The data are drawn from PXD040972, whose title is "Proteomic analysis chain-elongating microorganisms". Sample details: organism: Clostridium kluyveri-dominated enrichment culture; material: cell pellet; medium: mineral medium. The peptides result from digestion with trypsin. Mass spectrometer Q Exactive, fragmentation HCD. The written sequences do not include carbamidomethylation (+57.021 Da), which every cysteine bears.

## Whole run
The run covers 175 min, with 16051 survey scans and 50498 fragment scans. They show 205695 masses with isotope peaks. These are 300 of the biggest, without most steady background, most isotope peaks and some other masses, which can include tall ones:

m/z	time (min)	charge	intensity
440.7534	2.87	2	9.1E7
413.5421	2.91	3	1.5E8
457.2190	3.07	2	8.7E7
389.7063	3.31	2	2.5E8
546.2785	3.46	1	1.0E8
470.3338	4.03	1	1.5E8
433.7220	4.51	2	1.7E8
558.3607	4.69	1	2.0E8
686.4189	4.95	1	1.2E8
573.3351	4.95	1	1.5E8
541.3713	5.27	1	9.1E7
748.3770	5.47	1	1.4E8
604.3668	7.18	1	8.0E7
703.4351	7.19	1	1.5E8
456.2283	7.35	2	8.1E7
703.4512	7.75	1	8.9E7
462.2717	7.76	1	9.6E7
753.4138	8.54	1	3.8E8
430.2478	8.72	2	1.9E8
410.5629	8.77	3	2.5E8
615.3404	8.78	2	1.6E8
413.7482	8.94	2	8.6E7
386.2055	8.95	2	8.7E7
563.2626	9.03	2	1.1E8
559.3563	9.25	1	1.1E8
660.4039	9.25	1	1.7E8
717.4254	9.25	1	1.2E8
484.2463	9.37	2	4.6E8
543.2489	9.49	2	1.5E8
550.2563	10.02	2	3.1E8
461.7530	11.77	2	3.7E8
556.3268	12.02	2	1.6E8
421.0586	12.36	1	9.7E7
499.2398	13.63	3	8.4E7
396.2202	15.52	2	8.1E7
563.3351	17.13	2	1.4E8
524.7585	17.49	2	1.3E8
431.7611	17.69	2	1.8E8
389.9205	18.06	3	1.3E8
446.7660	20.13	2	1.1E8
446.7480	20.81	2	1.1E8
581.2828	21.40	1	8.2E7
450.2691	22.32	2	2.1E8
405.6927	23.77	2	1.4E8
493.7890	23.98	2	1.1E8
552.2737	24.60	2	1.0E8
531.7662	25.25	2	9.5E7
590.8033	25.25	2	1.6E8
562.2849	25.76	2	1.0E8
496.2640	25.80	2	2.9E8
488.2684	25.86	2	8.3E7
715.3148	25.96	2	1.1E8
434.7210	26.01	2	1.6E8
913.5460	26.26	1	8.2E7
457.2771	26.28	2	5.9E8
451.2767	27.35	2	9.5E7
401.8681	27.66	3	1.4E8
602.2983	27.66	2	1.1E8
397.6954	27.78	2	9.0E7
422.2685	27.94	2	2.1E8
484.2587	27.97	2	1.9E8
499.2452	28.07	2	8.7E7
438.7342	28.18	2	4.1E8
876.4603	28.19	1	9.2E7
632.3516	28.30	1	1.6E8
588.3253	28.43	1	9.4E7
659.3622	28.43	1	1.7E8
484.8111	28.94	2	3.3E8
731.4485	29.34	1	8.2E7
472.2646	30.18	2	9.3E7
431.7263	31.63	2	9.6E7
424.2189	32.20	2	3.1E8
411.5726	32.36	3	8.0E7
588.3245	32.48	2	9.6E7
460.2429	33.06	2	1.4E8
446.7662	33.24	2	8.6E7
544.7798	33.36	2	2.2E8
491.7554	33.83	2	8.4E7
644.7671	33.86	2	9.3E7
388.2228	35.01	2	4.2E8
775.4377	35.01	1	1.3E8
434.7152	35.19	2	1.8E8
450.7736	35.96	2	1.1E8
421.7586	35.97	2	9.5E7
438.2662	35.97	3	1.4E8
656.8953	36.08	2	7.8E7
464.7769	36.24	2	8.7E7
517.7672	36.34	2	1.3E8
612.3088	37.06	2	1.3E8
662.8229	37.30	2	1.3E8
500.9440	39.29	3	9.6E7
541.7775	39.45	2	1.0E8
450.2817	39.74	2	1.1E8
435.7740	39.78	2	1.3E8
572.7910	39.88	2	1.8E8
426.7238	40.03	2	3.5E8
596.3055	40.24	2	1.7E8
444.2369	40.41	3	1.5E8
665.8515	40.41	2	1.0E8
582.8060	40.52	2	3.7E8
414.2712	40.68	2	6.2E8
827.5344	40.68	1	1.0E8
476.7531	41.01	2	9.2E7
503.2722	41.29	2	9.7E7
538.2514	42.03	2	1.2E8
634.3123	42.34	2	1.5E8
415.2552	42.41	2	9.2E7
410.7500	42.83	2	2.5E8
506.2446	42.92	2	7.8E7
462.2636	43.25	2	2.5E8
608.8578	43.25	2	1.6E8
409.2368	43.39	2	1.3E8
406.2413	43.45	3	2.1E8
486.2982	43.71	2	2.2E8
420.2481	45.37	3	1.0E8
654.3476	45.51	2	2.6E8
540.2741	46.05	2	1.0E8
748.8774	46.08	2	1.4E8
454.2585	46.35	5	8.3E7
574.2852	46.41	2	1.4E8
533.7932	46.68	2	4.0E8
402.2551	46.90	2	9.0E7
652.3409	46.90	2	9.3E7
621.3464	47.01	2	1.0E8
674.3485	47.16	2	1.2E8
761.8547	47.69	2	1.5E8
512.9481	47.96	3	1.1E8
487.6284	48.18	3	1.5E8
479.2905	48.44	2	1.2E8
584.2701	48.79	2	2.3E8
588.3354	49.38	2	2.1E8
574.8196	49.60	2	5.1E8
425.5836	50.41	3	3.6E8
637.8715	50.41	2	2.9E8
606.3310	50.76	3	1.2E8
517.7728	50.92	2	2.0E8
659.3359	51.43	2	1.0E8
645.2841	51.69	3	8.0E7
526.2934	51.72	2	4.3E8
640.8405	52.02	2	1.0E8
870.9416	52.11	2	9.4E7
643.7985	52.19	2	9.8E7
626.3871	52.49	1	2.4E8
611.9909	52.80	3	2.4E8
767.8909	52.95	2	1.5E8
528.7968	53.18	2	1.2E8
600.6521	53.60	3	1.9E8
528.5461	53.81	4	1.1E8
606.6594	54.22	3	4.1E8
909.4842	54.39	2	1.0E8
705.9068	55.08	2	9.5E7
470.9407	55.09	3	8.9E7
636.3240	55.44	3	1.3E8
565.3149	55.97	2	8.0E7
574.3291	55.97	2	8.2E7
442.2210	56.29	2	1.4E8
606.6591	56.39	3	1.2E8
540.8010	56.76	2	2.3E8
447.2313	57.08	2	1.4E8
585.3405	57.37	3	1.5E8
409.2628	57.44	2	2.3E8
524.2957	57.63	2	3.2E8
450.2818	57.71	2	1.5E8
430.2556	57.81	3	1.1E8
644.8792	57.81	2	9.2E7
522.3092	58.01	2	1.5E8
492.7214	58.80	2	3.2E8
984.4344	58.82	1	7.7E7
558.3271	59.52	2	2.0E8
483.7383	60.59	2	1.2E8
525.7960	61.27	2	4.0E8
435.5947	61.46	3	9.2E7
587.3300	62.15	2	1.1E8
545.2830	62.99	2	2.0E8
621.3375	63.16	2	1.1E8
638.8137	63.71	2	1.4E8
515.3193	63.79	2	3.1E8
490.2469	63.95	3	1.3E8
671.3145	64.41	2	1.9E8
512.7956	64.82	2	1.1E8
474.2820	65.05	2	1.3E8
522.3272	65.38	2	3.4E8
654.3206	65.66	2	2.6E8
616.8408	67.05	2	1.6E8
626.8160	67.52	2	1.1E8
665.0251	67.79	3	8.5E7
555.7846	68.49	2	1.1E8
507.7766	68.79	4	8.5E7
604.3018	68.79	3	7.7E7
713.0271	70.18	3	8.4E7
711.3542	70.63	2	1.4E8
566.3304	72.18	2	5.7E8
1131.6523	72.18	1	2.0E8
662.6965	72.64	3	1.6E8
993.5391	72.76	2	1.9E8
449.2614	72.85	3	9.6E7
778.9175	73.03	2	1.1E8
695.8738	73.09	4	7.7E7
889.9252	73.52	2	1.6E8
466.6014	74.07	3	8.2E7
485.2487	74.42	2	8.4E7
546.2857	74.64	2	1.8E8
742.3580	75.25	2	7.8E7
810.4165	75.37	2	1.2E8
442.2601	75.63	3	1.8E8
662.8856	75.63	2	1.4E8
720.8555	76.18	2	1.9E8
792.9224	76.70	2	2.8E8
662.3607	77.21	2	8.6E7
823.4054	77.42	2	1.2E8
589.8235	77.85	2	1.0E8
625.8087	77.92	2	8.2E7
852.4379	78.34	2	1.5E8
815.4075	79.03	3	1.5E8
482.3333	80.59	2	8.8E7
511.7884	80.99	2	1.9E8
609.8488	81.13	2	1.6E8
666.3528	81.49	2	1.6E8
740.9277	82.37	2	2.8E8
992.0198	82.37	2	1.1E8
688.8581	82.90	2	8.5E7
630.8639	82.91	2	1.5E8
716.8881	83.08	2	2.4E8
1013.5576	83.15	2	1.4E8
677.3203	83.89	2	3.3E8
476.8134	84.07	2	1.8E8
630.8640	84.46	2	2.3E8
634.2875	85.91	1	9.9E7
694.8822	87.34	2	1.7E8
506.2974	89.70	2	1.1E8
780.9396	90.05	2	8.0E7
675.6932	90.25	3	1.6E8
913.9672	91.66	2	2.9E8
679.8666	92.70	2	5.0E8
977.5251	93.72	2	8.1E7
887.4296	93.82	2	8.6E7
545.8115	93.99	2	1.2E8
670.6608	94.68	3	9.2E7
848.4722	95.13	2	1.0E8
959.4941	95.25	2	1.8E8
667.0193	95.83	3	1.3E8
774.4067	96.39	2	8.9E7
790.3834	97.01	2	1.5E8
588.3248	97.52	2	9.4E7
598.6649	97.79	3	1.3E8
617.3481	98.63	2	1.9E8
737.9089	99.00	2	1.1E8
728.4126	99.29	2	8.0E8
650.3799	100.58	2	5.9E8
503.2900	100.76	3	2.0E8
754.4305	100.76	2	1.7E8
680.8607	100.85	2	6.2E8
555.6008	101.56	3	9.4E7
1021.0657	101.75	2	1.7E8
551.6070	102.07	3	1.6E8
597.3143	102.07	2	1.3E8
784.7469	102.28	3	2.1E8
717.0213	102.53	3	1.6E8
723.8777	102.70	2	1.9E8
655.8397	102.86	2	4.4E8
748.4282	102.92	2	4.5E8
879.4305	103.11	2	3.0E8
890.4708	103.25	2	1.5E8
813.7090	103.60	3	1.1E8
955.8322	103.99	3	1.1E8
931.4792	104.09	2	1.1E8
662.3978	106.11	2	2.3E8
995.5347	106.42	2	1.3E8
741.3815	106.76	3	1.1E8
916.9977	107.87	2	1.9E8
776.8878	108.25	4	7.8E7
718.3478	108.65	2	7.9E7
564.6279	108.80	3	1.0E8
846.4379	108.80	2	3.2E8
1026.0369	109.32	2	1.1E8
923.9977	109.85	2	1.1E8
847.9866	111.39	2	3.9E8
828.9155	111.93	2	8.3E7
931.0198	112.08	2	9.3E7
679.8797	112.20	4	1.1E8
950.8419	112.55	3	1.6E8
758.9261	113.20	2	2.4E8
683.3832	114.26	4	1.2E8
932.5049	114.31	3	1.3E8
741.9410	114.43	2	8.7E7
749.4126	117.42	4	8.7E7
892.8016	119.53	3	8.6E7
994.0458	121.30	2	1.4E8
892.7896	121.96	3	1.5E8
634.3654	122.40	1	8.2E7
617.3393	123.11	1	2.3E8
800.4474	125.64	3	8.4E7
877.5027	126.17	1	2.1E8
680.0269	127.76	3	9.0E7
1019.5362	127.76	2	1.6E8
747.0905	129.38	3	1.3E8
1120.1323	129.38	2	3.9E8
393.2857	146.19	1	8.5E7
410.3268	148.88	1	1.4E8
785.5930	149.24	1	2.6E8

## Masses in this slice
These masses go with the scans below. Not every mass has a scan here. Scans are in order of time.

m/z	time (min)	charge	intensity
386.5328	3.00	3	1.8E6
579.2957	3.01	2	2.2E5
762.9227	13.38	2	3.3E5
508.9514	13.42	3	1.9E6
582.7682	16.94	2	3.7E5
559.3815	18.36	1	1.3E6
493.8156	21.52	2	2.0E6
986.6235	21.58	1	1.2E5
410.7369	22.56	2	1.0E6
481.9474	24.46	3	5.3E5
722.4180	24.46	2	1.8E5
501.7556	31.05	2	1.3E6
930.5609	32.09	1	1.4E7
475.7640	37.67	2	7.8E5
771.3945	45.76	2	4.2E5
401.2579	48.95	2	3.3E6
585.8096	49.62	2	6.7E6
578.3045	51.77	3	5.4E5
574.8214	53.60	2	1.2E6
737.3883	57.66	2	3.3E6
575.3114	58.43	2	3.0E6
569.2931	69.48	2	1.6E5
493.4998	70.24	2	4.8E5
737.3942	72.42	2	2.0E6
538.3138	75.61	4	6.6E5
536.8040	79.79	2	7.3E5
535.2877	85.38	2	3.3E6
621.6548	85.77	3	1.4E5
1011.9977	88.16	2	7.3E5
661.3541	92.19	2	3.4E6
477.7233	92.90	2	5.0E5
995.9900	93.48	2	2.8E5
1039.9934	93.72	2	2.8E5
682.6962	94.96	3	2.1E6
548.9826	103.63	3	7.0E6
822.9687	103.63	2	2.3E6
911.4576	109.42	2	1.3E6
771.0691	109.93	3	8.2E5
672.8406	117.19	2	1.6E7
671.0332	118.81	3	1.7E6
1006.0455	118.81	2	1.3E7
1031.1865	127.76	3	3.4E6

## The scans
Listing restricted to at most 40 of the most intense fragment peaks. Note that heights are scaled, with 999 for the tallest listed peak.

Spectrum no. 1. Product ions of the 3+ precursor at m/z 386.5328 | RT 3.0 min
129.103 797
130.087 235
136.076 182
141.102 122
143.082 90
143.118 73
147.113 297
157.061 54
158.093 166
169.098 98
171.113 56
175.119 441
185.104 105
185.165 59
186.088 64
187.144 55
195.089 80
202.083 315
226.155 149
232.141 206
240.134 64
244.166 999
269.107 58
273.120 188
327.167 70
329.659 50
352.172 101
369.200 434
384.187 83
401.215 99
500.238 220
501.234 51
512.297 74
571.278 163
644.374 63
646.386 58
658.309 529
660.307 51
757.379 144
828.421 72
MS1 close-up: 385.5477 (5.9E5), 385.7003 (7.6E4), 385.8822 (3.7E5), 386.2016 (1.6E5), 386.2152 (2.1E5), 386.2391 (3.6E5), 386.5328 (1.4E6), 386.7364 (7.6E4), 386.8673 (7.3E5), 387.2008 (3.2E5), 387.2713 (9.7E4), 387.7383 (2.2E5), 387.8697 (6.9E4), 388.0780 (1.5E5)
Candidates, best first:
* KSNAVSAMHGR (near certain, 99%)
Matched peaks: 158.09 -> y1-NH3, 175.12 -> y1, 185.10 -> y3++, 232.14 -> y2, 273.12 -> internal-SNA, 329.66 -> y6++, 352.17 -> y3-NH3, 369.20 -> y3, 384.19 -> b4-NH3, 401.22 -> b4, 500.24 -> y4, 571.28 -> y5, 658.31 -> y6, 757.38 -> y7, 828.42 -> y8

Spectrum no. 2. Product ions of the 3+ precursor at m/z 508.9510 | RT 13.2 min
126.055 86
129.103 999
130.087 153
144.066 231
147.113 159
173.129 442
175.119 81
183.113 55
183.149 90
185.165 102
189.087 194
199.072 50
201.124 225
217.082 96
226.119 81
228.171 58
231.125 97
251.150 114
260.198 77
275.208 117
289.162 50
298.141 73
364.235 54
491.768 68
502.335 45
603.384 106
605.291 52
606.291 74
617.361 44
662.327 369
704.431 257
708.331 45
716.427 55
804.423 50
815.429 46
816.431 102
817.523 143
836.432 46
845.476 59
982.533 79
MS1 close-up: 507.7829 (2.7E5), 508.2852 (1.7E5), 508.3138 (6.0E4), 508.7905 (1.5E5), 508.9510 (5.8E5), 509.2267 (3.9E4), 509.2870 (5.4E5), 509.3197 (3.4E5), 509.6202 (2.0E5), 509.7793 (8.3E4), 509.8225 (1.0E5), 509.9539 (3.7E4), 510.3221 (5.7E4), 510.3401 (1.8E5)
Candidates, best first:
* DTVVKHEVENVKK (near certain, 99%)
Matched peaks: 129.10 -> y1-H2O, 130.09 -> y1-NH3, 147.11 -> y1, 189.09 -> a2, 199.07 -> b2-H2O, 217.08 -> b2, 275.21 -> y2, 298.14 -> b3-H2O, 491.77 -> y8++, 617.36 -> y5, 716.43 -> y6, 845.48 -> y7, 982.53 -> y8

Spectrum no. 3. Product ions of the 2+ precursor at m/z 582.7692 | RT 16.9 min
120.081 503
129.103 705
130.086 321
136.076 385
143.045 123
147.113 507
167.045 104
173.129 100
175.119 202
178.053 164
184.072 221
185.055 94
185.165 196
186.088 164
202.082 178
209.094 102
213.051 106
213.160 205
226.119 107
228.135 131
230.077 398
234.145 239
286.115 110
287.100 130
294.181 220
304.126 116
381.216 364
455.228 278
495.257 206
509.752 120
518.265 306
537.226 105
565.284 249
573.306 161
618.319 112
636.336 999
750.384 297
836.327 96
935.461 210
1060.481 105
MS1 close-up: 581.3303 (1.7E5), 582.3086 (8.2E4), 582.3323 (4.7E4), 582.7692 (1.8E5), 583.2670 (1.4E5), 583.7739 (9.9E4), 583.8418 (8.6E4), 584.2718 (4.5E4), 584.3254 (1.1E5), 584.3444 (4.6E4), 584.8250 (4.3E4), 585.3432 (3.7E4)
Candidates, best first:
* NDGQNPSASFK (near certain, 99%)
Matched peaks: 120.08 -> immonium F, 129.10 -> y1-H2O, 130.09 -> y1-NH3, 147.11 -> y1, 186.09 -> internal-GQ, 202.08 -> a2, 213.05 -> b2-NH3, 230.08 -> b2, 287.10 -> b3, 294.18 -> y2, 381.22 -> y3, 618.32 -> y6-H2O, 636.34 -> y6, 750.38 -> y7, 935.46 -> y9

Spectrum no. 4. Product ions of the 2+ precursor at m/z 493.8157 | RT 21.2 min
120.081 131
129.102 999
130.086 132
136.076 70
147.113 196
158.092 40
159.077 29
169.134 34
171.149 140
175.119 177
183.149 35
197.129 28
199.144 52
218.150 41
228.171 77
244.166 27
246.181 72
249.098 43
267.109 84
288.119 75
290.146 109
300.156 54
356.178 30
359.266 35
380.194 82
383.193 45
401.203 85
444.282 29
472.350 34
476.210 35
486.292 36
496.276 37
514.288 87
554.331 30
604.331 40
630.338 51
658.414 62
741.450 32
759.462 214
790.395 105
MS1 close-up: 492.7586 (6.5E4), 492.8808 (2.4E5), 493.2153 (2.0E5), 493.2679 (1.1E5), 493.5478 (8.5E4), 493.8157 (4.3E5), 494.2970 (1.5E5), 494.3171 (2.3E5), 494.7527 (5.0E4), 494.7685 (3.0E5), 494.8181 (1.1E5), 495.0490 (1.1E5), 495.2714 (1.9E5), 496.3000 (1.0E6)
Candidates, best first:
* VKTGELLVK (near certain, 98%)
Matched peaks: 129.10 -> y1-H2O, 130.09 -> y1-NH3, 147.11 -> y1, 228.17 -> b2, 246.18 -> y2, 288.12 -> internal-TGE, 300.16 -> internal-GEL, 359.27 -> y3, 401.20 -> internal-TGEL, 444.28 -> y8++, 472.35 -> y4, 658.41 -> y6, 741.45 -> b7, 759.46 -> y7

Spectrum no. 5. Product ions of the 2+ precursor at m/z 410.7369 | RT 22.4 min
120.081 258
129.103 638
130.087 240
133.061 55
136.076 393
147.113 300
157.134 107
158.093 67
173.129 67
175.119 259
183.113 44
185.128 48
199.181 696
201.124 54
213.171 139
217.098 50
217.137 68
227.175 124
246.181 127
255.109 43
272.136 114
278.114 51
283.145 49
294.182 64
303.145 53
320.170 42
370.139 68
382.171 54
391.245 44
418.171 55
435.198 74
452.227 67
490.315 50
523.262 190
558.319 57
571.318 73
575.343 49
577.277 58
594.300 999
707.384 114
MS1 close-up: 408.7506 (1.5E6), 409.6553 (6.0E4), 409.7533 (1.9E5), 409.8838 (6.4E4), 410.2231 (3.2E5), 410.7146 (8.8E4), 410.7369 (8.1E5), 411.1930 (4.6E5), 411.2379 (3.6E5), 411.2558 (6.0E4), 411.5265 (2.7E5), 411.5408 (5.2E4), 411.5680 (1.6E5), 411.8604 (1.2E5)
Candidates, best first:
* LIAAYNR (very likely, 90%)
Matched peaks: 136.08 -> immonium Y, 157.13 -> internal-IA-CO, 158.09 -> y1-NH3, 175.12 -> y1, 185.13 -> internal-IA, 199.18 -> a2, 227.18 -> b2, 272.14 -> y2-NH3, 278.11 -> internal-YN, 435.20 -> y3-NH3, 452.23 -> y3, 523.26 -> y4, 577.28 -> y5-NH3, 594.30 -> y5, 707.38 -> y6

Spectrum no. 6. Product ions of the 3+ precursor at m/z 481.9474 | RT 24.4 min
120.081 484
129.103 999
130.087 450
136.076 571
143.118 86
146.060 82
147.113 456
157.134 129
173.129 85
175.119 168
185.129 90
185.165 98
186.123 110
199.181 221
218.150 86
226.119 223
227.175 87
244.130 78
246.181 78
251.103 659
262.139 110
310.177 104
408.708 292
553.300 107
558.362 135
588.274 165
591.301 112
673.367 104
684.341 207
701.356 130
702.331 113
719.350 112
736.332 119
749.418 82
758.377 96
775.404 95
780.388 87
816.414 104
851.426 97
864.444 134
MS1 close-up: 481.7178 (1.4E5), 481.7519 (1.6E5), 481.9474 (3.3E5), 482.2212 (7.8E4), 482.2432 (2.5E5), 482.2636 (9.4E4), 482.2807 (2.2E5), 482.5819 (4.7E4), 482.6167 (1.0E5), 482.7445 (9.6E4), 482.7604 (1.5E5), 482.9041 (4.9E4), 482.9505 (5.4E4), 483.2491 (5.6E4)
Candidates, best first:
* GRTEGSIGKGLAAVK (very likely, 90%)
Matched peaks: 129.10 -> y1-H2O, 130.09 -> y1-NH3, 147.11 -> y1, 246.18 -> y2, 558.36 -> y6, 588.27 -> b6, 673.37 -> a7, 701.36 -> b7, 758.38 -> b8

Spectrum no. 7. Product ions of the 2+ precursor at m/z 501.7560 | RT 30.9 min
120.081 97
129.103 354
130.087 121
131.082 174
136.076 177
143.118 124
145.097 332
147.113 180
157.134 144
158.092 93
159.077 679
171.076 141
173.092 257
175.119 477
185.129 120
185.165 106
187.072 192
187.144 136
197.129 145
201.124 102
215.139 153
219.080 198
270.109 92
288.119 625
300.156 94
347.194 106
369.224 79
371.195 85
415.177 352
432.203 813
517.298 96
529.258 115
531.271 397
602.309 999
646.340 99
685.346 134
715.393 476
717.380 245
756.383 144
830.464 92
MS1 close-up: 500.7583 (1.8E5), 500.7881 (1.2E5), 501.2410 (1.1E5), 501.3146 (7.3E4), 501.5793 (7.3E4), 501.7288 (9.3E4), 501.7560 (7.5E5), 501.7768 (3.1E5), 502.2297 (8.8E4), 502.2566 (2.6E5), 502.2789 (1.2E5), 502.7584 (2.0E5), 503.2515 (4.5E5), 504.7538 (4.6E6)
Candidates, best first:
* TGEIAVPCR (near certain, 99%)
Matched peaks: 131.08 -> a2, 157.13 -> internal-IA-CO, 158.09 -> y1-NH3, 159.08 -> b2, 175.12 -> y1, 185.13 -> internal-IA, 187.07 -> internal-GE, 197.13 -> internal-VP, 270.11 -> b3-H2O, 288.12 -> b3, 300.16 -> internal-GEI, 371.20 -> internal-GEIA, 415.18 -> y3-NH3, 432.20 -> y3, 531.27 -> y4, 602.31 -> y5, 715.39 -> y6

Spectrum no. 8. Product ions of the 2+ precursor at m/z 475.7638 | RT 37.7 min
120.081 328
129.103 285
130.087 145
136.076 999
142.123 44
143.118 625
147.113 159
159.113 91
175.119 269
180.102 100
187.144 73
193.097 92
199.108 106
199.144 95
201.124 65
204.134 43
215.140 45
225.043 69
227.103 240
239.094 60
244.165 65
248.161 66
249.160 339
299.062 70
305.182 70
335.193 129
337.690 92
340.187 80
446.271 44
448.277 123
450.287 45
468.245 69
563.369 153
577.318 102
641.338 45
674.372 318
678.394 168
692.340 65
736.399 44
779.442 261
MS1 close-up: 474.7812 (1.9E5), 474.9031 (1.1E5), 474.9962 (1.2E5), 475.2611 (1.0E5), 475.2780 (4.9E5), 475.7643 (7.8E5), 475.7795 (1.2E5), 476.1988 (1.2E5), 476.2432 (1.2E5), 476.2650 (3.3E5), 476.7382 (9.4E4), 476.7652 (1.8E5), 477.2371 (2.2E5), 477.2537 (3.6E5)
Candidates, best first:
* LYPEISTK (near certain, 98%)
Matched peaks: 129.10 -> y1-H2O, 130.09 -> y1-NH3, 136.08 -> immonium Y, 147.11 -> y1, 248.16 -> y2, 249.16 -> a2, 335.19 -> y3, 337.69 -> y6++, 340.19 -> internal-PEI, 448.28 -> y4, 577.32 -> y5, 674.37 -> y6

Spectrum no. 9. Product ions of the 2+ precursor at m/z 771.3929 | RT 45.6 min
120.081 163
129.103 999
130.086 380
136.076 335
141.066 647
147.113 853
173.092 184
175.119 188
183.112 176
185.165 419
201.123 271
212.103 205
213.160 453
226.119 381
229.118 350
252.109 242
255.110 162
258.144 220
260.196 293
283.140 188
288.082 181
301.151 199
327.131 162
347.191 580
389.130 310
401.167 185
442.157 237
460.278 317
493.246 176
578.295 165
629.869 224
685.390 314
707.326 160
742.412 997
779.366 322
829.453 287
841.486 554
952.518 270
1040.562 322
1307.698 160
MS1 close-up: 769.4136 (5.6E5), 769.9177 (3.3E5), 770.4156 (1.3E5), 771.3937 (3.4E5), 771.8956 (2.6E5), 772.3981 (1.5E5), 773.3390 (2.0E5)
Candidates, best first:
* IDGDTAQVGPQIAEK (near certain, 99%)
Matched peaks: 129.10 -> y1-H2O, 130.09 -> y1-NH3, 147.11 -> y1, 173.09 -> internal-TA, 201.12 -> a2, 226.12 -> internal-PQ, 229.12 -> b2, 258.14 -> a3, 283.14 -> internal-GPQ, 288.08 -> internal-DGD, 301.15 -> internal-TAQ, 347.19 -> y3, 389.13 -> internal-DGDT, 401.17 -> b4, 460.28 -> y4, 685.39 -> y6, 742.41 -> y7, 841.49 -> y8, 952.52 -> y9-NH3, 1040.56 -> y10

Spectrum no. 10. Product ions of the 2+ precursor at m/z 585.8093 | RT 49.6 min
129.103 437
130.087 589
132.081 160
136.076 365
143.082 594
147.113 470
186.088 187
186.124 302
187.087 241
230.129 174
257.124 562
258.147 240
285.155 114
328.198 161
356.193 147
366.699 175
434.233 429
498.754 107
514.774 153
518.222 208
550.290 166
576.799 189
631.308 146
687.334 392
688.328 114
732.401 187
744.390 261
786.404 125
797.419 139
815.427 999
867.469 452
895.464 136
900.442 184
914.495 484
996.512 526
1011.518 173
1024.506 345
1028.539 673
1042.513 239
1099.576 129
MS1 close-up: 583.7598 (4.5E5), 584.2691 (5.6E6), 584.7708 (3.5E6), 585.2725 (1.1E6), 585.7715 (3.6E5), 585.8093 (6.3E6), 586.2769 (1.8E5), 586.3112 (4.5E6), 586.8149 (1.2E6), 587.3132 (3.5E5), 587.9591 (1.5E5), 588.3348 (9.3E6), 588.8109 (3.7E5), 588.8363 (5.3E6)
Candidates, best first: not identified

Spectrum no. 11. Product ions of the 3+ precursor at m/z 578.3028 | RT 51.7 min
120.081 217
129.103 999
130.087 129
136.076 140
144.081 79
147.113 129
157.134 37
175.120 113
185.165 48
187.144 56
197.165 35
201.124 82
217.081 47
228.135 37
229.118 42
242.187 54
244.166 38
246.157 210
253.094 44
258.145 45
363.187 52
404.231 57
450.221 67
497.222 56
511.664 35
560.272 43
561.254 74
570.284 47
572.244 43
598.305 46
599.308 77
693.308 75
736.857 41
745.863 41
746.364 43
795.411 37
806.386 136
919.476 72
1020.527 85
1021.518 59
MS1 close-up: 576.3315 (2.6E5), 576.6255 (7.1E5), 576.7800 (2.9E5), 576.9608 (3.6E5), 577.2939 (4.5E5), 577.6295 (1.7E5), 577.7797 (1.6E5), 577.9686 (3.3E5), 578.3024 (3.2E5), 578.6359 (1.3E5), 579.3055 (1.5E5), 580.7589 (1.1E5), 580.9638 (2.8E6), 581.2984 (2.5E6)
Candidates, best first:
* LKAFDHTILDQSSEK isolated at M+1 (near certain, 99%)
Matched peaks: 120.08 -> immonium F, 129.10 -> y1-H2O, 130.09 -> y1-NH3, 147.11 -> y1, 242.19 -> b2, 258.15 -> y2-H2O, 363.19 -> y3, 450.22 -> y4, 560.27 -> y5-H2O, 561.25 -> y5-NH3, 570.28 -> y10-H2O++, 693.31 -> y6, 736.86 -> y13-H2O++, 745.86 -> y13++, 746.36 -> y13++ iso1, 795.41 -> b7-H2O, 806.39 -> y7, 919.48 -> y8, 1020.53 -> y9

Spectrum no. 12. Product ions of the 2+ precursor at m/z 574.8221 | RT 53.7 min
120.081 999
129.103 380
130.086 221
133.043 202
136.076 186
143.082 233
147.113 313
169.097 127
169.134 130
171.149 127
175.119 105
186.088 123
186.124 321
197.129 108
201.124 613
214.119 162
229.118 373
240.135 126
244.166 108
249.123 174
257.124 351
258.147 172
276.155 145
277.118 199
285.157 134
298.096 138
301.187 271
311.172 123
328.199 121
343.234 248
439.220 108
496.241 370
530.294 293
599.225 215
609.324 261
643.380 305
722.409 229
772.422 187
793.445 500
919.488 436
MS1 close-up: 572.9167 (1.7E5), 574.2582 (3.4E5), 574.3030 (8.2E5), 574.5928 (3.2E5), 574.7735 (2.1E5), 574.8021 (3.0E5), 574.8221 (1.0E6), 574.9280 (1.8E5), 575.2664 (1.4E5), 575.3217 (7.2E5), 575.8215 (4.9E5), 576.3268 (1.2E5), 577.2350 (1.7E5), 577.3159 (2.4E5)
Candidates, best first:
* AANVALIGYEK (very likely, 90%)
Matched peaks: 129.10 -> y1-H2O, 130.09 -> y1-NH3, 136.08 -> immonium Y, 143.08 -> b2, 147.11 -> y1, 257.12 -> b3, 258.15 -> y2-H2O, 276.16 -> y2, 285.16 -> internal-ANV, 439.22 -> y3, 496.24 -> y4, 530.29 -> y10-H2O++, 609.32 -> y5, 722.41 -> y6, 793.45 -> y7

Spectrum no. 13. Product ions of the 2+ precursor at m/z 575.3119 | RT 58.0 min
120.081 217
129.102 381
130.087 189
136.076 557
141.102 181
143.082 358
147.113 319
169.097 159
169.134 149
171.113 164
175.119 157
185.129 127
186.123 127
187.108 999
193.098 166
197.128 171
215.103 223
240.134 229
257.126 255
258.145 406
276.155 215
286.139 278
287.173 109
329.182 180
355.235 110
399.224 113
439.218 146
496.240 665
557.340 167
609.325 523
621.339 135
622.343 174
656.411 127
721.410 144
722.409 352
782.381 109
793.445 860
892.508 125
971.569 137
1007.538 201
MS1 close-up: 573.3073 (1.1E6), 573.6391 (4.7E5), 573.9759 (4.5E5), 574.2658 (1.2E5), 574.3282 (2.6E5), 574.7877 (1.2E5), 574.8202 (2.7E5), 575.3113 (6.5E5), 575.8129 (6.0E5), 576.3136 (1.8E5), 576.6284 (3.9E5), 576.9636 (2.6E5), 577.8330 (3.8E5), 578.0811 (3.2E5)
Against scan 12, this peptide measures about 0.98 Da heavier. Recurring here: that scan's b2, y1, y2, y3, y4, y5, y6 and y7.
Candidates, best first:
* AAN[Deamidated]VALIGYEK (very likely, 95%)
Matched peaks: 129.10 -> y1-H2O, 130.09 -> y1-NH3, 136.08 -> immonium Y, 143.08 -> b2, 147.11 -> y1, 171.11 -> internal-VA, 185.13 -> internal-AL, 187.11 -> internal-N[Deamidated]V-CO, 215.10 -> internal-N[Deamidated]V, 258.15 -> y2-H2O, 276.16 -> y2, 286.14 -> internal-AN[Deamidated]V, 355.24 -> internal-ALIG, 399.22 -> internal-N[Deamidated]VAL, 439.22 -> y3, 496.24 -> y4, 609.33 -> y5, 722.41 -> y6, 793.45 -> y7, 892.51 -> y8, 1007.54 -> y9

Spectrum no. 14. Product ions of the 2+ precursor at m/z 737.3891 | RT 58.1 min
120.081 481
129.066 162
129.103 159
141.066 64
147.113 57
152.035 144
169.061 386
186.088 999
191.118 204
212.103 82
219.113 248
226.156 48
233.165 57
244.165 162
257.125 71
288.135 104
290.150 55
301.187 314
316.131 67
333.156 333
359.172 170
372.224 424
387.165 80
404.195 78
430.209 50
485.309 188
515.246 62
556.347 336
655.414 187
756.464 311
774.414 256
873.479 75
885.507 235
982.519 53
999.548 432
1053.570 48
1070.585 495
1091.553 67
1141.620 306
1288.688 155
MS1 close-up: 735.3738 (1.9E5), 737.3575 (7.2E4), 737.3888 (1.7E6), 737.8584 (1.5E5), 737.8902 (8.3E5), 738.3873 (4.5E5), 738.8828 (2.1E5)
Candidates, best first:
* GQFAANETVAIAGPK (near certain, 99%)
Matched peaks: 120.08 -> immonium F, 129.07 -> internal-AG, 129.10 -> y1-H2O, 147.11 -> y1, 169.06 -> b2-NH3, 186.09 -> b2, 191.12 -> internal-FA-CO, 219.11 -> internal-FA, 226.16 -> y2-H2O, 244.17 -> y2, 257.13 -> internal-AAN, 290.15 -> internal-FAA, 301.19 -> y3, 316.13 -> b3-NH3, 333.16 -> b3, 372.22 -> y4, 387.17 -> b4-NH3, 404.20 -> b4, 485.31 -> y5, 556.35 -> y6, 655.41 -> y7, 756.46 -> y8, 885.51 -> y9, 982.52 -> y10-NH3, 999.55 -> y10, 1070.59 -> y11, 1141.62 -> y12, 1288.69 -> y13

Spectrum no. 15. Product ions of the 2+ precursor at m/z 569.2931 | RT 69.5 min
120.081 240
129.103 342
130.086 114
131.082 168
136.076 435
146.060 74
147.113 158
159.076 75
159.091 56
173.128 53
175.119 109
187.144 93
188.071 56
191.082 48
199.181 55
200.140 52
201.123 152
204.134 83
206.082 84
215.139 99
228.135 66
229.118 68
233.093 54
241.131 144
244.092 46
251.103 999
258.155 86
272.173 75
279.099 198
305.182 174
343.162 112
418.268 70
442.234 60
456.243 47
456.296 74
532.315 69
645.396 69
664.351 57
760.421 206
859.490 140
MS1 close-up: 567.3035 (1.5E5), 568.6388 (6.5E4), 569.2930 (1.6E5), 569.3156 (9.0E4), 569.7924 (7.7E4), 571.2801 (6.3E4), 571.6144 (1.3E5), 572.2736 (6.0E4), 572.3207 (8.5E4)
Candidates, best first:
* DYVDINITGK (near certain, 99%)
Matched peaks: 129.10 -> y1-H2O, 130.09 -> y1-NH3, 131.08 -> internal-TG-CO, 136.08 -> immonium Y, 147.11 -> y1, 159.08 -> internal-TG, 187.14 -> internal-IT-CO, 200.14 -> internal-IN-CO, 201.12 -> internal-DI-CO, 204.13 -> y2, 215.14 -> internal-IT, 228.14 -> internal-IN, 229.12 -> internal-DI, 251.10 -> a2, 279.10 -> b2, 305.18 -> y3, 343.16 -> internal-DIN, 418.27 -> y4, 442.23 -> internal-VDIN, 456.24 -> internal-DINI, 532.32 -> y5, 645.40 -> y6, 760.42 -> y7, 859.49 -> y8

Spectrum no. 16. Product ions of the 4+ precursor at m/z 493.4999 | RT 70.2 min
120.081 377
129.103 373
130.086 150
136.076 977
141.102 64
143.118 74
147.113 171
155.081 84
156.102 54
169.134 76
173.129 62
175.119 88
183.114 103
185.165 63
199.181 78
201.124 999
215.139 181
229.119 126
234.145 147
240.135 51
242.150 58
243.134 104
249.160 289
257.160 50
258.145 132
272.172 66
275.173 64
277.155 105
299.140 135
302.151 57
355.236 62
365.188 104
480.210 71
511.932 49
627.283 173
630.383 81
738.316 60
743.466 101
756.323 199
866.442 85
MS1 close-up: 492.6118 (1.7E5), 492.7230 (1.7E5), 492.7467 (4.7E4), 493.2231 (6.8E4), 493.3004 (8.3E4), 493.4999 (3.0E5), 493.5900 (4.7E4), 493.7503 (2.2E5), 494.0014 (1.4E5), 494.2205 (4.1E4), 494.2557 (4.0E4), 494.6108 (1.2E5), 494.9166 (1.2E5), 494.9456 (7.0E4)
Candidates, best first:
* IYYPGFLNHPDHEIQK (very likely, 90%)
Matched peaks: 120.08 -> immonium F, 129.10 -> y1-H2O, 130.09 -> y1-NH3, 136.08 -> immonium Y, 147.11 -> y1, 249.16 -> a2, 257.16 -> y2-H2O, 258.15 -> y2-NH3, 275.17 -> y2, 277.16 -> b2, 302.15 -> internal-PGF, 866.44 -> y7

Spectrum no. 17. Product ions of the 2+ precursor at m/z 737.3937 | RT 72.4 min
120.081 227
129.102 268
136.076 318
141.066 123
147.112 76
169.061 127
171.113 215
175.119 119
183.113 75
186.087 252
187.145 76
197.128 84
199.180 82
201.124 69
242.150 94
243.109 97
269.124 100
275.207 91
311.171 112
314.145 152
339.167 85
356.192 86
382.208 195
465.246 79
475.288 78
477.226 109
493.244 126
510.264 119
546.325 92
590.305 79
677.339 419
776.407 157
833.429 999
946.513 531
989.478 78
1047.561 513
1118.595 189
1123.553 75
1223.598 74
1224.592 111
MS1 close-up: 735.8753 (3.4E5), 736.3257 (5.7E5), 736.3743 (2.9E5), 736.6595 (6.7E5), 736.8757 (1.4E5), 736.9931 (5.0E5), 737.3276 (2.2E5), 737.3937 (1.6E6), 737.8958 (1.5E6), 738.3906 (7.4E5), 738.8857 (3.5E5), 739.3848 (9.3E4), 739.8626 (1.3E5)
Candidates, best first:
* LGANATLGVSLACAR (near certain, 99%)
Matched peaks: 171.11 -> b2, 175.12 -> y1, 183.11 -> internal-SL-H2O, 186.09 -> internal-AN, 201.12 -> internal-SL, 242.15 -> b3, 243.11 -> internal-GAN, 314.15 -> internal-GANA, 339.17 -> b4-NH3, 356.19 -> b4, 465.25 -> y9-NH3++, 477.23 -> y4, 510.26 -> b6-H2O, 590.31 -> y5, 677.34 -> y6, 776.41 -> y7, 833.43 -> y8, 946.51 -> y9, 1047.56 -> y10, 1118.60 -> y11

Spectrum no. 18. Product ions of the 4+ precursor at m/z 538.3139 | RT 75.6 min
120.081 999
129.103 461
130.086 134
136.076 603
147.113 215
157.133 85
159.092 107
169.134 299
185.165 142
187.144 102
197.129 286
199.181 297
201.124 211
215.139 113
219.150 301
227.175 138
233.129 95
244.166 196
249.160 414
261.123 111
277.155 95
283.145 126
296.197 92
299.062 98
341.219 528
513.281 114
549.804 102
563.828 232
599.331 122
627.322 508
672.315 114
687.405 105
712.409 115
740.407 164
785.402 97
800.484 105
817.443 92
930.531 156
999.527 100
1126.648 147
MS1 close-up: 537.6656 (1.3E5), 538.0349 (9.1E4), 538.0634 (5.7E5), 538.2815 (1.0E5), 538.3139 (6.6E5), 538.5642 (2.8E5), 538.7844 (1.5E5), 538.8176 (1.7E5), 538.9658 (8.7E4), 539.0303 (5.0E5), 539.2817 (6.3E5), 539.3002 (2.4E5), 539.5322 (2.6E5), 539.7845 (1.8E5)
Candidates, best first:
* IRENNIVAIPVIDDKNVVK isolated at M+1 (very likely, 90%)
Matched peaks: 129.10 -> y1-H2O, 130.09 -> y1-NH3, 147.11 -> y1, 513.28 -> b4, 563.83 -> y10++, 599.33 -> a5, 627.32 -> b5, 712.41 -> a6, 740.41 -> b6, 817.44 -> y7, 930.53 -> y8, 1126.65 -> y10

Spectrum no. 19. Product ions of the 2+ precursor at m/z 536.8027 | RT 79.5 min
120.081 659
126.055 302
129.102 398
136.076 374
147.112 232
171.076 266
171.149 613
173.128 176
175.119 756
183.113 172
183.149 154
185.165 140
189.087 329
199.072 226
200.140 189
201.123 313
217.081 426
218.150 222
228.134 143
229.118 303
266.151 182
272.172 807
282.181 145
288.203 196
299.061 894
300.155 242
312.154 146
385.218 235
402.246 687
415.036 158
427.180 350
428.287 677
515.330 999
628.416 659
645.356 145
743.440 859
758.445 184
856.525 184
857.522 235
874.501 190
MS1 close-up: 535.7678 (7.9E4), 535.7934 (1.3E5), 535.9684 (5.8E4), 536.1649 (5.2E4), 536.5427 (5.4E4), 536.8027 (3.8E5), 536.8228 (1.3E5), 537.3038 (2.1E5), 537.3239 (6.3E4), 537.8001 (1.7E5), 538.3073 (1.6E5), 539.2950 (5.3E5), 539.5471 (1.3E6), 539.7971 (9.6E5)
Candidates, best first:
* ESLDLINIR (near certain, 99%)
Matched peaks: 173.13 -> internal-SL-CO, 175.12 -> y1, 183.11 -> internal-SL-H2O, 189.09 -> a2, 199.07 -> b2-H2O, 200.14 -> internal-IN-CO, 201.12 -> internal-SL, 217.08 -> b2, 228.13 -> internal-IN, 229.12 -> internal-LD, 288.20 -> y2, 312.15 -> b3-H2O, 385.22 -> y3-NH3, 402.25 -> y3, 427.18 -> b4-H2O, 515.33 -> y4, 628.42 -> y5, 743.44 -> y6, 856.53 -> y7

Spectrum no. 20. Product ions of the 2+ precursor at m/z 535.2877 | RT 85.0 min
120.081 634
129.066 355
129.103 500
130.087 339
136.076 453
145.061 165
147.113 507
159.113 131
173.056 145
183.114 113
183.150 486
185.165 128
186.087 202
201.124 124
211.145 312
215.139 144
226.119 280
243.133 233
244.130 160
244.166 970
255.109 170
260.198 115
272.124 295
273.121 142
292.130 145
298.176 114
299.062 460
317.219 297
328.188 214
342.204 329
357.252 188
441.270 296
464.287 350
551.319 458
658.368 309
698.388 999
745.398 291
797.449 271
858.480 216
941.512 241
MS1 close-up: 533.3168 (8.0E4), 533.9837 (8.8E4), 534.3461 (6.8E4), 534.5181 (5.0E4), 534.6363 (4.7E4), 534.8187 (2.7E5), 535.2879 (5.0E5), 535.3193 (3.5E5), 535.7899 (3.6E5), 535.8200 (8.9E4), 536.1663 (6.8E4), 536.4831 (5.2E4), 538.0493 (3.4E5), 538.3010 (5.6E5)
Candidates, best first:
* GAGSVFSFGLK (near certain, 99%)
Matched peaks: 120.08 -> immonium F, 129.07 -> b2, 129.10 -> y1-H2O, 130.09 -> y1-NH3, 145.06 -> internal-GS, 147.11 -> y1, 186.09 -> b3, 226.12 -> internal-GSV-H2O, 244.13 -> internal-GSV, 255.11 -> b4-H2O, 260.20 -> y2, 273.12 -> b4, 292.13 -> internal-SFG, 317.22 -> y3, 464.29 -> y4, 551.32 -> y5, 698.39 -> y6, 797.45 -> y7, 941.51 -> y9

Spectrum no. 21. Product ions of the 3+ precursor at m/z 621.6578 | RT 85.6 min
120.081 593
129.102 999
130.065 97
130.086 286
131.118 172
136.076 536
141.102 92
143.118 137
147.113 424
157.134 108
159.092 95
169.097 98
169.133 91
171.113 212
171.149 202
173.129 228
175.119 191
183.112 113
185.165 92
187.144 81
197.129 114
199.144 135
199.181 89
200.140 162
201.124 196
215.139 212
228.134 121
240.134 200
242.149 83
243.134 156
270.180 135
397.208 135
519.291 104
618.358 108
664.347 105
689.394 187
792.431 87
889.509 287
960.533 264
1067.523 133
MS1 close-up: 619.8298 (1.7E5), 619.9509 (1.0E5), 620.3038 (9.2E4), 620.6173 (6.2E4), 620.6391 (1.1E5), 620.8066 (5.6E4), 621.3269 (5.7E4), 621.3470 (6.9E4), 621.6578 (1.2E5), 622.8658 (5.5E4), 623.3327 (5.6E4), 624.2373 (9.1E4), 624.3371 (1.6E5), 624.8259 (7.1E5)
Candidates, best first:
* EKISSHIIDEALESYK isolated at M+1 (toss-up, 60%)
* none of these (toss-up, 40%)
Matched peaks: 129.10 -> y1-H2O, 130.09 -> y1-NH3, 136.08 -> immonium Y, 147.11 -> y1, 240.13 -> b2-H2O, 397.21 -> y3, 664.35 -> b6-H2O, 1067.52 -> y9

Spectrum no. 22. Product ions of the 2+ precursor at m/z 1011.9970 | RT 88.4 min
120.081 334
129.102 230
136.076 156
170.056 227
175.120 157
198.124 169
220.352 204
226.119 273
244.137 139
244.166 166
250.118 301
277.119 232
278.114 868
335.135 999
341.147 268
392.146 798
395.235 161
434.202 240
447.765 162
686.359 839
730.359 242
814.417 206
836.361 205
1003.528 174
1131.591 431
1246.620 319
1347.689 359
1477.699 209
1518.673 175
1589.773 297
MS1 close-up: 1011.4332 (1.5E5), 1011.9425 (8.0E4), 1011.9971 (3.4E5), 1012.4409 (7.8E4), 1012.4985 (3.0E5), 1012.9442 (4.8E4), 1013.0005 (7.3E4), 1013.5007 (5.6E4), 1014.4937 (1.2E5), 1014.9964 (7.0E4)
Candidates, best first:
* NYGVIETNGFIQPSNVDR (very likely, 90%)
Matched peaks: 120.08 -> immonium F, 136.08 -> immonium Y, 175.12 -> y1, 198.12 -> internal-QP-CO, 226.12 -> internal-QP, 250.12 -> a2, 278.11 -> b2, 335.14 -> b3, 434.20 -> b4, 1246.62 -> y11, 1347.69 -> y12, 1589.77 -> y14

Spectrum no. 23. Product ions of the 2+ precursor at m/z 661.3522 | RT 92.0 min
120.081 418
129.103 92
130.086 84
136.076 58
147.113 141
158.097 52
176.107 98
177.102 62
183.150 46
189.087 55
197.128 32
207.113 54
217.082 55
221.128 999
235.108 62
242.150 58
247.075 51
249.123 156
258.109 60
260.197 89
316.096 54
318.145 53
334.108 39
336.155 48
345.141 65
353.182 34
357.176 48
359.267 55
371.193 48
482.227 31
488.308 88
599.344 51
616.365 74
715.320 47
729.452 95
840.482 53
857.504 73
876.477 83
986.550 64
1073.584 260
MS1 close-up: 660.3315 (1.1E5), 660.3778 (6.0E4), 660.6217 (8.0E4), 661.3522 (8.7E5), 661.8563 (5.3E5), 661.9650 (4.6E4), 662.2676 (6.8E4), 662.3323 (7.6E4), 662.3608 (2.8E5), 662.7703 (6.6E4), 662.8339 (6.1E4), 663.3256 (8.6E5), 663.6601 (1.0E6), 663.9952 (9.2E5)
Candidates, best first:
* TFSEQLQEVLK (near certain, 99%)
Matched peaks: 120.08 -> immonium F, 129.10 -> y1-H2O, 130.09 -> y1-NH3, 147.11 -> y1, 189.09 -> internal-SE-CO, 207.11 -> internal-FS-CO, 217.08 -> internal-SE, 221.13 -> a2, 235.11 -> internal-FS, 242.15 -> internal-QL, 249.12 -> b2, 258.11 -> internal-EQ, 260.20 -> y2, 318.15 -> b3-H2O, 336.16 -> b3, 345.14 -> internal-SEQ, 353.18 -> internal-EQL-H2O, 357.18 -> internal-QEV, 359.27 -> y3, 371.19 -> internal-EQL, 488.31 -> y4, 599.34 -> y5-NH3, 616.37 -> y5, 729.45 -> y6, 840.48 -> y7-NH3, 857.50 -> y7, 986.55 -> y8, 1073.58 -> y9

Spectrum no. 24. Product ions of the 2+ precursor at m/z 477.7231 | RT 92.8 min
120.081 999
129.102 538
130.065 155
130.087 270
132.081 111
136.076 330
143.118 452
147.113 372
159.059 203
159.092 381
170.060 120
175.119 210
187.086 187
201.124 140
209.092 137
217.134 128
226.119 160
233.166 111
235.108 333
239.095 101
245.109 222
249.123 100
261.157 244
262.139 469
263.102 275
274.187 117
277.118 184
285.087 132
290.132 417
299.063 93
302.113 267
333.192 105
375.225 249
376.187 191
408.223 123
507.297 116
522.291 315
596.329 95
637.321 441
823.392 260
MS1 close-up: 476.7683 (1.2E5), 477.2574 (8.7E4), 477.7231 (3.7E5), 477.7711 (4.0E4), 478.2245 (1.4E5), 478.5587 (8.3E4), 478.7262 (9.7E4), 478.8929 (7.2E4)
Candidates, best first:
* MWDFLDK (near certain, 99%)
Matched peaks: 120.08 -> immonium F, 129.10 -> y1-H2O, 130.09 -> y1-NH3, 147.11 -> y1, 159.09 -> immonium W, 235.11 -> internal-DF-CO, 245.11 -> y2-NH3, 262.14 -> y2, 263.10 -> internal-DF, 290.13 -> a2, 302.11 -> internal-WD, 375.23 -> y3, 376.19 -> internal-DFL, 522.29 -> y4, 637.32 -> y5, 823.39 -> y6

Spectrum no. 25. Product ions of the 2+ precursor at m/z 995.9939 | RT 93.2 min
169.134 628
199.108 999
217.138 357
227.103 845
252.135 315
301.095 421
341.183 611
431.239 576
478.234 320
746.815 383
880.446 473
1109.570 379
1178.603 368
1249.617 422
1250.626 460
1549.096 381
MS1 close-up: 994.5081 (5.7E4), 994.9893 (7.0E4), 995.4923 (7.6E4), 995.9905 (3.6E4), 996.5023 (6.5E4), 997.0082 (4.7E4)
Candidates, best first:
* LMPEPTAAALDYGIDQQR isolated at M+2 (toss-up, 40%)
* none of these (toss-up, 60%)
Matched peaks: 217.14 -> a2, 341.18 -> internal-PTAA, 431.24 -> y3, 1178.60 -> y10, 1249.62 -> y11, 1250.63 -> y11 iso1

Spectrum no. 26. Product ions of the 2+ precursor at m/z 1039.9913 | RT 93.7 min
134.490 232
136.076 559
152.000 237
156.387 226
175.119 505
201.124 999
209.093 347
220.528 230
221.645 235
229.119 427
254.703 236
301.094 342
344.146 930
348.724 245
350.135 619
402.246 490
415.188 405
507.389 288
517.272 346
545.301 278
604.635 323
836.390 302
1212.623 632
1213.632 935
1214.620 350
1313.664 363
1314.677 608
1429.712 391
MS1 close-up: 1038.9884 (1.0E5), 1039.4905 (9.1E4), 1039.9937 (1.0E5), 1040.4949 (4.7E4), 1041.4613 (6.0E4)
Candidates, best first:
* DIDAYADTPVIQEEDLNR isolated at M+2 (very likely, 90%)
Matched peaks: 136.08 -> immonium Y, 175.12 -> y1, 201.12 -> a2, 229.12 -> b2, 344.15 -> b3, 350.14 -> internal-DAY, 402.25 -> y3, 415.19 -> b4, 517.27 -> y4, 1212.62 -> y10, 1213.63 -> y10 iso1, 1313.66 -> y11, 1314.68 -> y11 iso1

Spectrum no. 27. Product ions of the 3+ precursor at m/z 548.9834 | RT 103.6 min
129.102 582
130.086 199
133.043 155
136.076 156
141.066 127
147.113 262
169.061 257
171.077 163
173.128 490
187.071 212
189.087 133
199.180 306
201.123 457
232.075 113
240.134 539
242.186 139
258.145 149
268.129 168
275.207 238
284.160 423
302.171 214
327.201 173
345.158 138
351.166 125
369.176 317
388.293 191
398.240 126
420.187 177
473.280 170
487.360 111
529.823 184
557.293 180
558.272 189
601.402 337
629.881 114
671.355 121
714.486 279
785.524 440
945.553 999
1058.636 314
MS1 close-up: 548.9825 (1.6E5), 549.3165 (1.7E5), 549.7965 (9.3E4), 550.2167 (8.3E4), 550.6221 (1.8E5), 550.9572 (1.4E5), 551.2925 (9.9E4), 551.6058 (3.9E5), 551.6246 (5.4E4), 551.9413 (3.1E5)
Candidates, best first:
* EGVTSLICAINVLKK (near certain, 99%)
Matched peaks: 129.10 -> y1-H2O, 130.09 -> y1-NH3, 133.04 -> immonium C(cam), 147.11 -> y1, 169.06 -> b2-H2O, 171.08 -> internal-TS-H2O, 173.13 -> internal-VT-CO, 187.07 -> b2, 189.09 -> internal-TS, 201.12 -> internal-VT, 232.08 -> internal-CA, 242.19 -> internal-LK, 258.15 -> a3, 268.13 -> b3-H2O, 275.21 -> y2, 284.16 -> internal-TSL-H2O, 302.17 -> internal-TSL, 327.20 -> internal-INV, 345.16 -> internal-ICA, 369.18 -> b4-H2O, 388.29 -> y3, 398.24 -> internal-AINV, 473.28 -> y8++, 487.36 -> y4, 529.82 -> y9++, 601.40 -> y5, 629.88 -> y11++, 714.49 -> y6, 785.52 -> y7, 945.55 -> y8, 1058.64 -> y9

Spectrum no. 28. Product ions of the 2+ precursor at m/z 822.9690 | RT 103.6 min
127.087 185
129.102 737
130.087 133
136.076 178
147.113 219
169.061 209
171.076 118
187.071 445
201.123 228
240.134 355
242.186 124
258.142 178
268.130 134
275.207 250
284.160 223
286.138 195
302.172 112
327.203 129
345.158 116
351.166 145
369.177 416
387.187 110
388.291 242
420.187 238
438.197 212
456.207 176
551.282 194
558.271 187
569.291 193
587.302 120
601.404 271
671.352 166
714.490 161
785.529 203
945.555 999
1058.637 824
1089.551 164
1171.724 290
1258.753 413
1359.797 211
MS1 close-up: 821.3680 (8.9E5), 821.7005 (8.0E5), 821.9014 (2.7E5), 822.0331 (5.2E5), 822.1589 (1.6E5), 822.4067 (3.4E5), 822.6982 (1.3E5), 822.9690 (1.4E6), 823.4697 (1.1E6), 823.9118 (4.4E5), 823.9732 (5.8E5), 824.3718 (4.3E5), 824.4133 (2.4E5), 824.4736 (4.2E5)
Same neutral mass as scan 27, at another charge and at about the same time. Shared peaks include scan 27's y1, y2, y3, y5, y6, y7, y8 and y9.
Candidates, best first:
* EGVTSLICAINVLKK (near certain, 99%)
Matched peaks: 129.10 -> y1-H2O, 130.09 -> y1-NH3, 147.11 -> y1, 169.06 -> b2-H2O, 187.07 -> b2, 201.12 -> internal-VT, 242.19 -> internal-LK, 258.14 -> a3, 268.13 -> b3-H2O, 275.21 -> y2, 284.16 -> internal-TSL-H2O, 286.14 -> b3, 302.17 -> internal-TSL, 327.20 -> internal-INV, 345.16 -> internal-ICA, 369.18 -> b4-H2O, 387.19 -> b4, 388.29 -> y3, 456.21 -> b5-H2O, 569.29 -> b6-H2O, 587.30 -> b6, 601.40 -> y5, 714.49 -> y6, 785.53 -> y7, 945.56 -> y8, 1058.64 -> y9, 1171.72 -> y10, 1258.75 -> y11, 1359.80 -> y12

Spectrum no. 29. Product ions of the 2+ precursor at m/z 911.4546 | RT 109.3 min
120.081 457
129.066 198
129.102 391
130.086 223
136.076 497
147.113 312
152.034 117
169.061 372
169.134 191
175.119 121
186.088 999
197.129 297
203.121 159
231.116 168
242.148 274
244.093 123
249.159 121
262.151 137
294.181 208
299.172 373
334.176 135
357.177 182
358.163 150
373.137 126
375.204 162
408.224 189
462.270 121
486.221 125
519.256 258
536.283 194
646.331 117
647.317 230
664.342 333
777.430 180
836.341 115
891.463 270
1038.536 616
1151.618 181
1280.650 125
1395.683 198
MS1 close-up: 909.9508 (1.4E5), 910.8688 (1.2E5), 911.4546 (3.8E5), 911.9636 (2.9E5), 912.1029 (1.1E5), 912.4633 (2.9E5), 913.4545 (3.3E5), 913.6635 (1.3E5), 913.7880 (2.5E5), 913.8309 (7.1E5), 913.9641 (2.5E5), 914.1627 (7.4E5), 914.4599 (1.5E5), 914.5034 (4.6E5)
Candidates, best first:
* GQLQDEIFNIQQNFK (very likely, 90%)
Matched peaks: 120.08 -> immonium F, 129.10 -> y1-H2O, 130.09 -> y1-NH3, 147.11 -> y1, 169.06 -> b2-NH3, 186.09 -> b2, 242.15 -> internal-QL, 244.09 -> internal-QD, 294.18 -> y2, 299.17 -> b3, 357.18 -> internal-LQD, 358.16 -> internal-DEI, 373.14 -> internal-QDE, 375.20 -> internal-IFN, 408.22 -> y3, 486.22 -> internal-LQDE, 519.26 -> y4-NH3, 536.28 -> y4, 647.32 -> y5-NH3, 664.34 -> y5, 777.43 -> y6, 891.46 -> y7, 1038.54 -> y8, 1151.62 -> y9, 1395.68 -> y11

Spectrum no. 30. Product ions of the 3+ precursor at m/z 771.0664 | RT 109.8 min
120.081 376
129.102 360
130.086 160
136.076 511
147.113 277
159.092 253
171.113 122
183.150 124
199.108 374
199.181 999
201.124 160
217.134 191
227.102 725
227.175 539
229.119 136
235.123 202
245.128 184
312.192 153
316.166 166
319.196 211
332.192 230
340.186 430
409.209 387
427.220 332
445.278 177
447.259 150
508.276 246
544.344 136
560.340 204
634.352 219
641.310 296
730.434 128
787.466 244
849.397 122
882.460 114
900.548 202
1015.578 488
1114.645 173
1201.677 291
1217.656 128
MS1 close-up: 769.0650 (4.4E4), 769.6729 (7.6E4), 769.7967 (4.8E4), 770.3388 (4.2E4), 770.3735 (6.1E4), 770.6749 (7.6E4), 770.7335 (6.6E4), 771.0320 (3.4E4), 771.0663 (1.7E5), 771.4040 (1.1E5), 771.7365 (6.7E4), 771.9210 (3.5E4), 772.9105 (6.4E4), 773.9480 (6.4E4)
Candidates, best first:
* IIAPFAPHFAEEQWEVLGQK isolated at M+1 (likely, 80%)
* IIAPFAPHFAEEQ[Deamidated]WEVLGQK (long shot, 10%)
Matched peaks (first sequence): 120.08 -> immonium F, 129.10 -> y1-H2O, 130.09 -> y1-NH3, 147.11 -> y1, 159.09 -> immonium W, 199.18 -> a2, 227.18 -> b2, 316.17 -> internal-APF, 332.19 -> y3, 445.28 -> y4, 544.34 -> y5

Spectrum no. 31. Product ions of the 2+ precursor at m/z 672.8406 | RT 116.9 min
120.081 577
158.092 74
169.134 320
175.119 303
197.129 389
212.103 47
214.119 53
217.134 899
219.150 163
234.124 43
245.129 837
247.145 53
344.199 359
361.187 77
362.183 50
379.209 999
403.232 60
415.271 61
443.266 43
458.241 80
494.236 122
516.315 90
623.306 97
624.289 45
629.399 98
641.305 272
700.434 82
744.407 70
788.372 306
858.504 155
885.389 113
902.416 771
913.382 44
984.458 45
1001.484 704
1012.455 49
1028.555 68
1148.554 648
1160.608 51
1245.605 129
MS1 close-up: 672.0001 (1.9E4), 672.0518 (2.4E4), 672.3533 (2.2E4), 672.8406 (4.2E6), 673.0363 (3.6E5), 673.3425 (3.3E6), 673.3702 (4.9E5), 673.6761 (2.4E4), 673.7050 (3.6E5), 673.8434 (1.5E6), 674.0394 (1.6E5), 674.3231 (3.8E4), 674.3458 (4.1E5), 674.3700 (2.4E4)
Candidates, best first:
* VPFVNFFDGFR (near certain, 99%)
Matched peaks: 120.08 -> immonium F, 158.09 -> y1-NH3, 169.13 -> a2, 175.12 -> y1, 197.13 -> b2, 214.12 -> internal-VN, 217.13 -> internal-PF-CO, 219.15 -> internal-FV-CO, 245.13 -> internal-PF, 247.15 -> internal-FV, 344.20 -> b3, 361.19 -> internal-FVN, 362.18 -> y3-NH3, 379.21 -> y3, 415.27 -> a4, 443.27 -> b4, 458.24 -> internal-PFVN, 494.24 -> y4, 623.31 -> y10++, 641.31 -> y5, 788.37 -> y6, 885.39 -> y7-NH3, 902.42 -> y7, 984.46 -> y8-NH3, 1001.48 -> y8, 1148.55 -> y9, 1245.61 -> y10
Another precursor seems to contribute: KGLATLCIGGGMGTALIVER, 3+, precursor 673.04. Ions: 403.23 -> y3, 516.32 -> y4, 629.40 -> y5, 700.43 -> y6, 744.41 -> b7, 858.50 -> y8, 1028.56 -> b11, 1160.61 -> y12

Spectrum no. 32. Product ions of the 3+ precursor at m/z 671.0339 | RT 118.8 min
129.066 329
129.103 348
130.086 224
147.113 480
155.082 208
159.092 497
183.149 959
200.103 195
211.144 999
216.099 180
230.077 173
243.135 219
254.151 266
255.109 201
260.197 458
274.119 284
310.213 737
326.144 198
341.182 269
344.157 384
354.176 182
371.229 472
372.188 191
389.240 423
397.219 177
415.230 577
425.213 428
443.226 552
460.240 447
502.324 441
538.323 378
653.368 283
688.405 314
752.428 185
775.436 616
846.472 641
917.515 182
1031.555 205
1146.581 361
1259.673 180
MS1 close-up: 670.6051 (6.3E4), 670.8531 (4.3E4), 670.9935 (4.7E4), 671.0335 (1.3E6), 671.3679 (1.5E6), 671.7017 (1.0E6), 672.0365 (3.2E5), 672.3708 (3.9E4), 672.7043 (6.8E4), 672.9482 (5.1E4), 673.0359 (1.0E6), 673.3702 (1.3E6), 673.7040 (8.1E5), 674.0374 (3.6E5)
Candidates, best first:
* AGASGVPIVLDNAASWIELK (near certain, 99%)
Matched peaks: 129.07 -> b2, 129.10 -> y1-H2O, 130.09 -> y1-NH3, 147.11 -> y1, 159.09 -> immonium W, 183.15 -> internal-PI-CO, 200.10 -> b3, 211.14 -> internal-PI, 216.10 -> internal-GAS, 230.08 -> internal-DN, 243.14 -> internal-IE, 254.15 -> internal-GVP, 260.20 -> y2, 274.12 -> internal-SW, 310.21 -> internal-VPI, 326.14 -> b5-H2O, 341.18 -> internal-SGVP, 344.16 -> b5, 371.23 -> y3-H2O, 389.24 -> y3, 415.23 -> y7-NH3++, 425.21 -> b6-H2O, 443.23 -> b6, 502.32 -> y4, 538.32 -> internal-PIVLD, 653.37 -> b8, 688.41 -> y5, 752.43 -> b9, 775.44 -> y6, 846.47 -> y7, 917.52 -> y8, 1031.56 -> y9, 1146.58 -> y10, 1259.67 -> y11

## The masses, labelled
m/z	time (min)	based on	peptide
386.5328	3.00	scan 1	KSNAVSAMHGR
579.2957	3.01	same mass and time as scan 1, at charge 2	KSNAVSAMHGR
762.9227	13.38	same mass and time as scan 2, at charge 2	DTVVKHEVENVKK
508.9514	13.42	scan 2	DTVVKHEVENVKK
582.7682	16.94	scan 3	NDGQNPSASFK
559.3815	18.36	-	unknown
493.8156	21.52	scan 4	VKTGELLVK
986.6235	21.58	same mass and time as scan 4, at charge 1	VKTGELLVK
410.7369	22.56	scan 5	LIAAYNR
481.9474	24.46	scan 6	GRTEGSIGKGLAAVK
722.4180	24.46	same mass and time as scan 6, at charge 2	GRTEGSIGKGLAAVK
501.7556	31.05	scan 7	TGEIAVPCR
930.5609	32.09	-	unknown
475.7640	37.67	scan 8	LYPEISTK
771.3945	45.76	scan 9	IDGDTAQVGPQIAEK
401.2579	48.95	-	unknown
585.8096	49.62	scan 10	unknown
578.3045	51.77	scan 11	LKAFDHTILDQSSEK isolated at M+1
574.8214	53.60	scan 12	AANVALIGYEK
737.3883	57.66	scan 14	GQFAANETVAIAGPK
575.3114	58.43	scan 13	AAN[Deamidated]VALIGYEK
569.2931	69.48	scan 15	DYVDINITGK
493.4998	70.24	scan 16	IYYPGFLNHPDHEIQK
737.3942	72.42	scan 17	LGANATLGVSLACAR
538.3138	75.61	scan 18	IRENNIVAIPVIDDKNVVK isolated at M+1
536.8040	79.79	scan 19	ESLDLINIR
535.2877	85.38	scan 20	GAGSVFSFGLK
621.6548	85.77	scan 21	EKISSHIIDEALESYK isolated at M+1 (uncertain)
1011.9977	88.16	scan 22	NYGVIETNGFIQPSNVDR
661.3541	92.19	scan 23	TFSEQLQEVLK
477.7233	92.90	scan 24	MWDFLDK
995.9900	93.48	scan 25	LMPEPTAAALDYGIDQQR isolated at M+2 (only a guess)
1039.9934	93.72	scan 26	DIDAYADTPVIQEEDLNR isolated at M+2
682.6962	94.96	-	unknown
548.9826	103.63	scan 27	EGVTSLICAINVLKK
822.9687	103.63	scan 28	EGVTSLICAINVLKK
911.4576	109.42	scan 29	GQLQDEIFNIQQNFK
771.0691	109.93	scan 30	IIAPFAPHFAEEQWEVLGQK isolated at M+1 (uncertain)
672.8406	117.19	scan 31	VPFVNFFDGFR
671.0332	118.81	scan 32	AGASGVPIVLDNAASWIELK
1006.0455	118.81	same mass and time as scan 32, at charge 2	AGASGVPIVLDNAASWIELK
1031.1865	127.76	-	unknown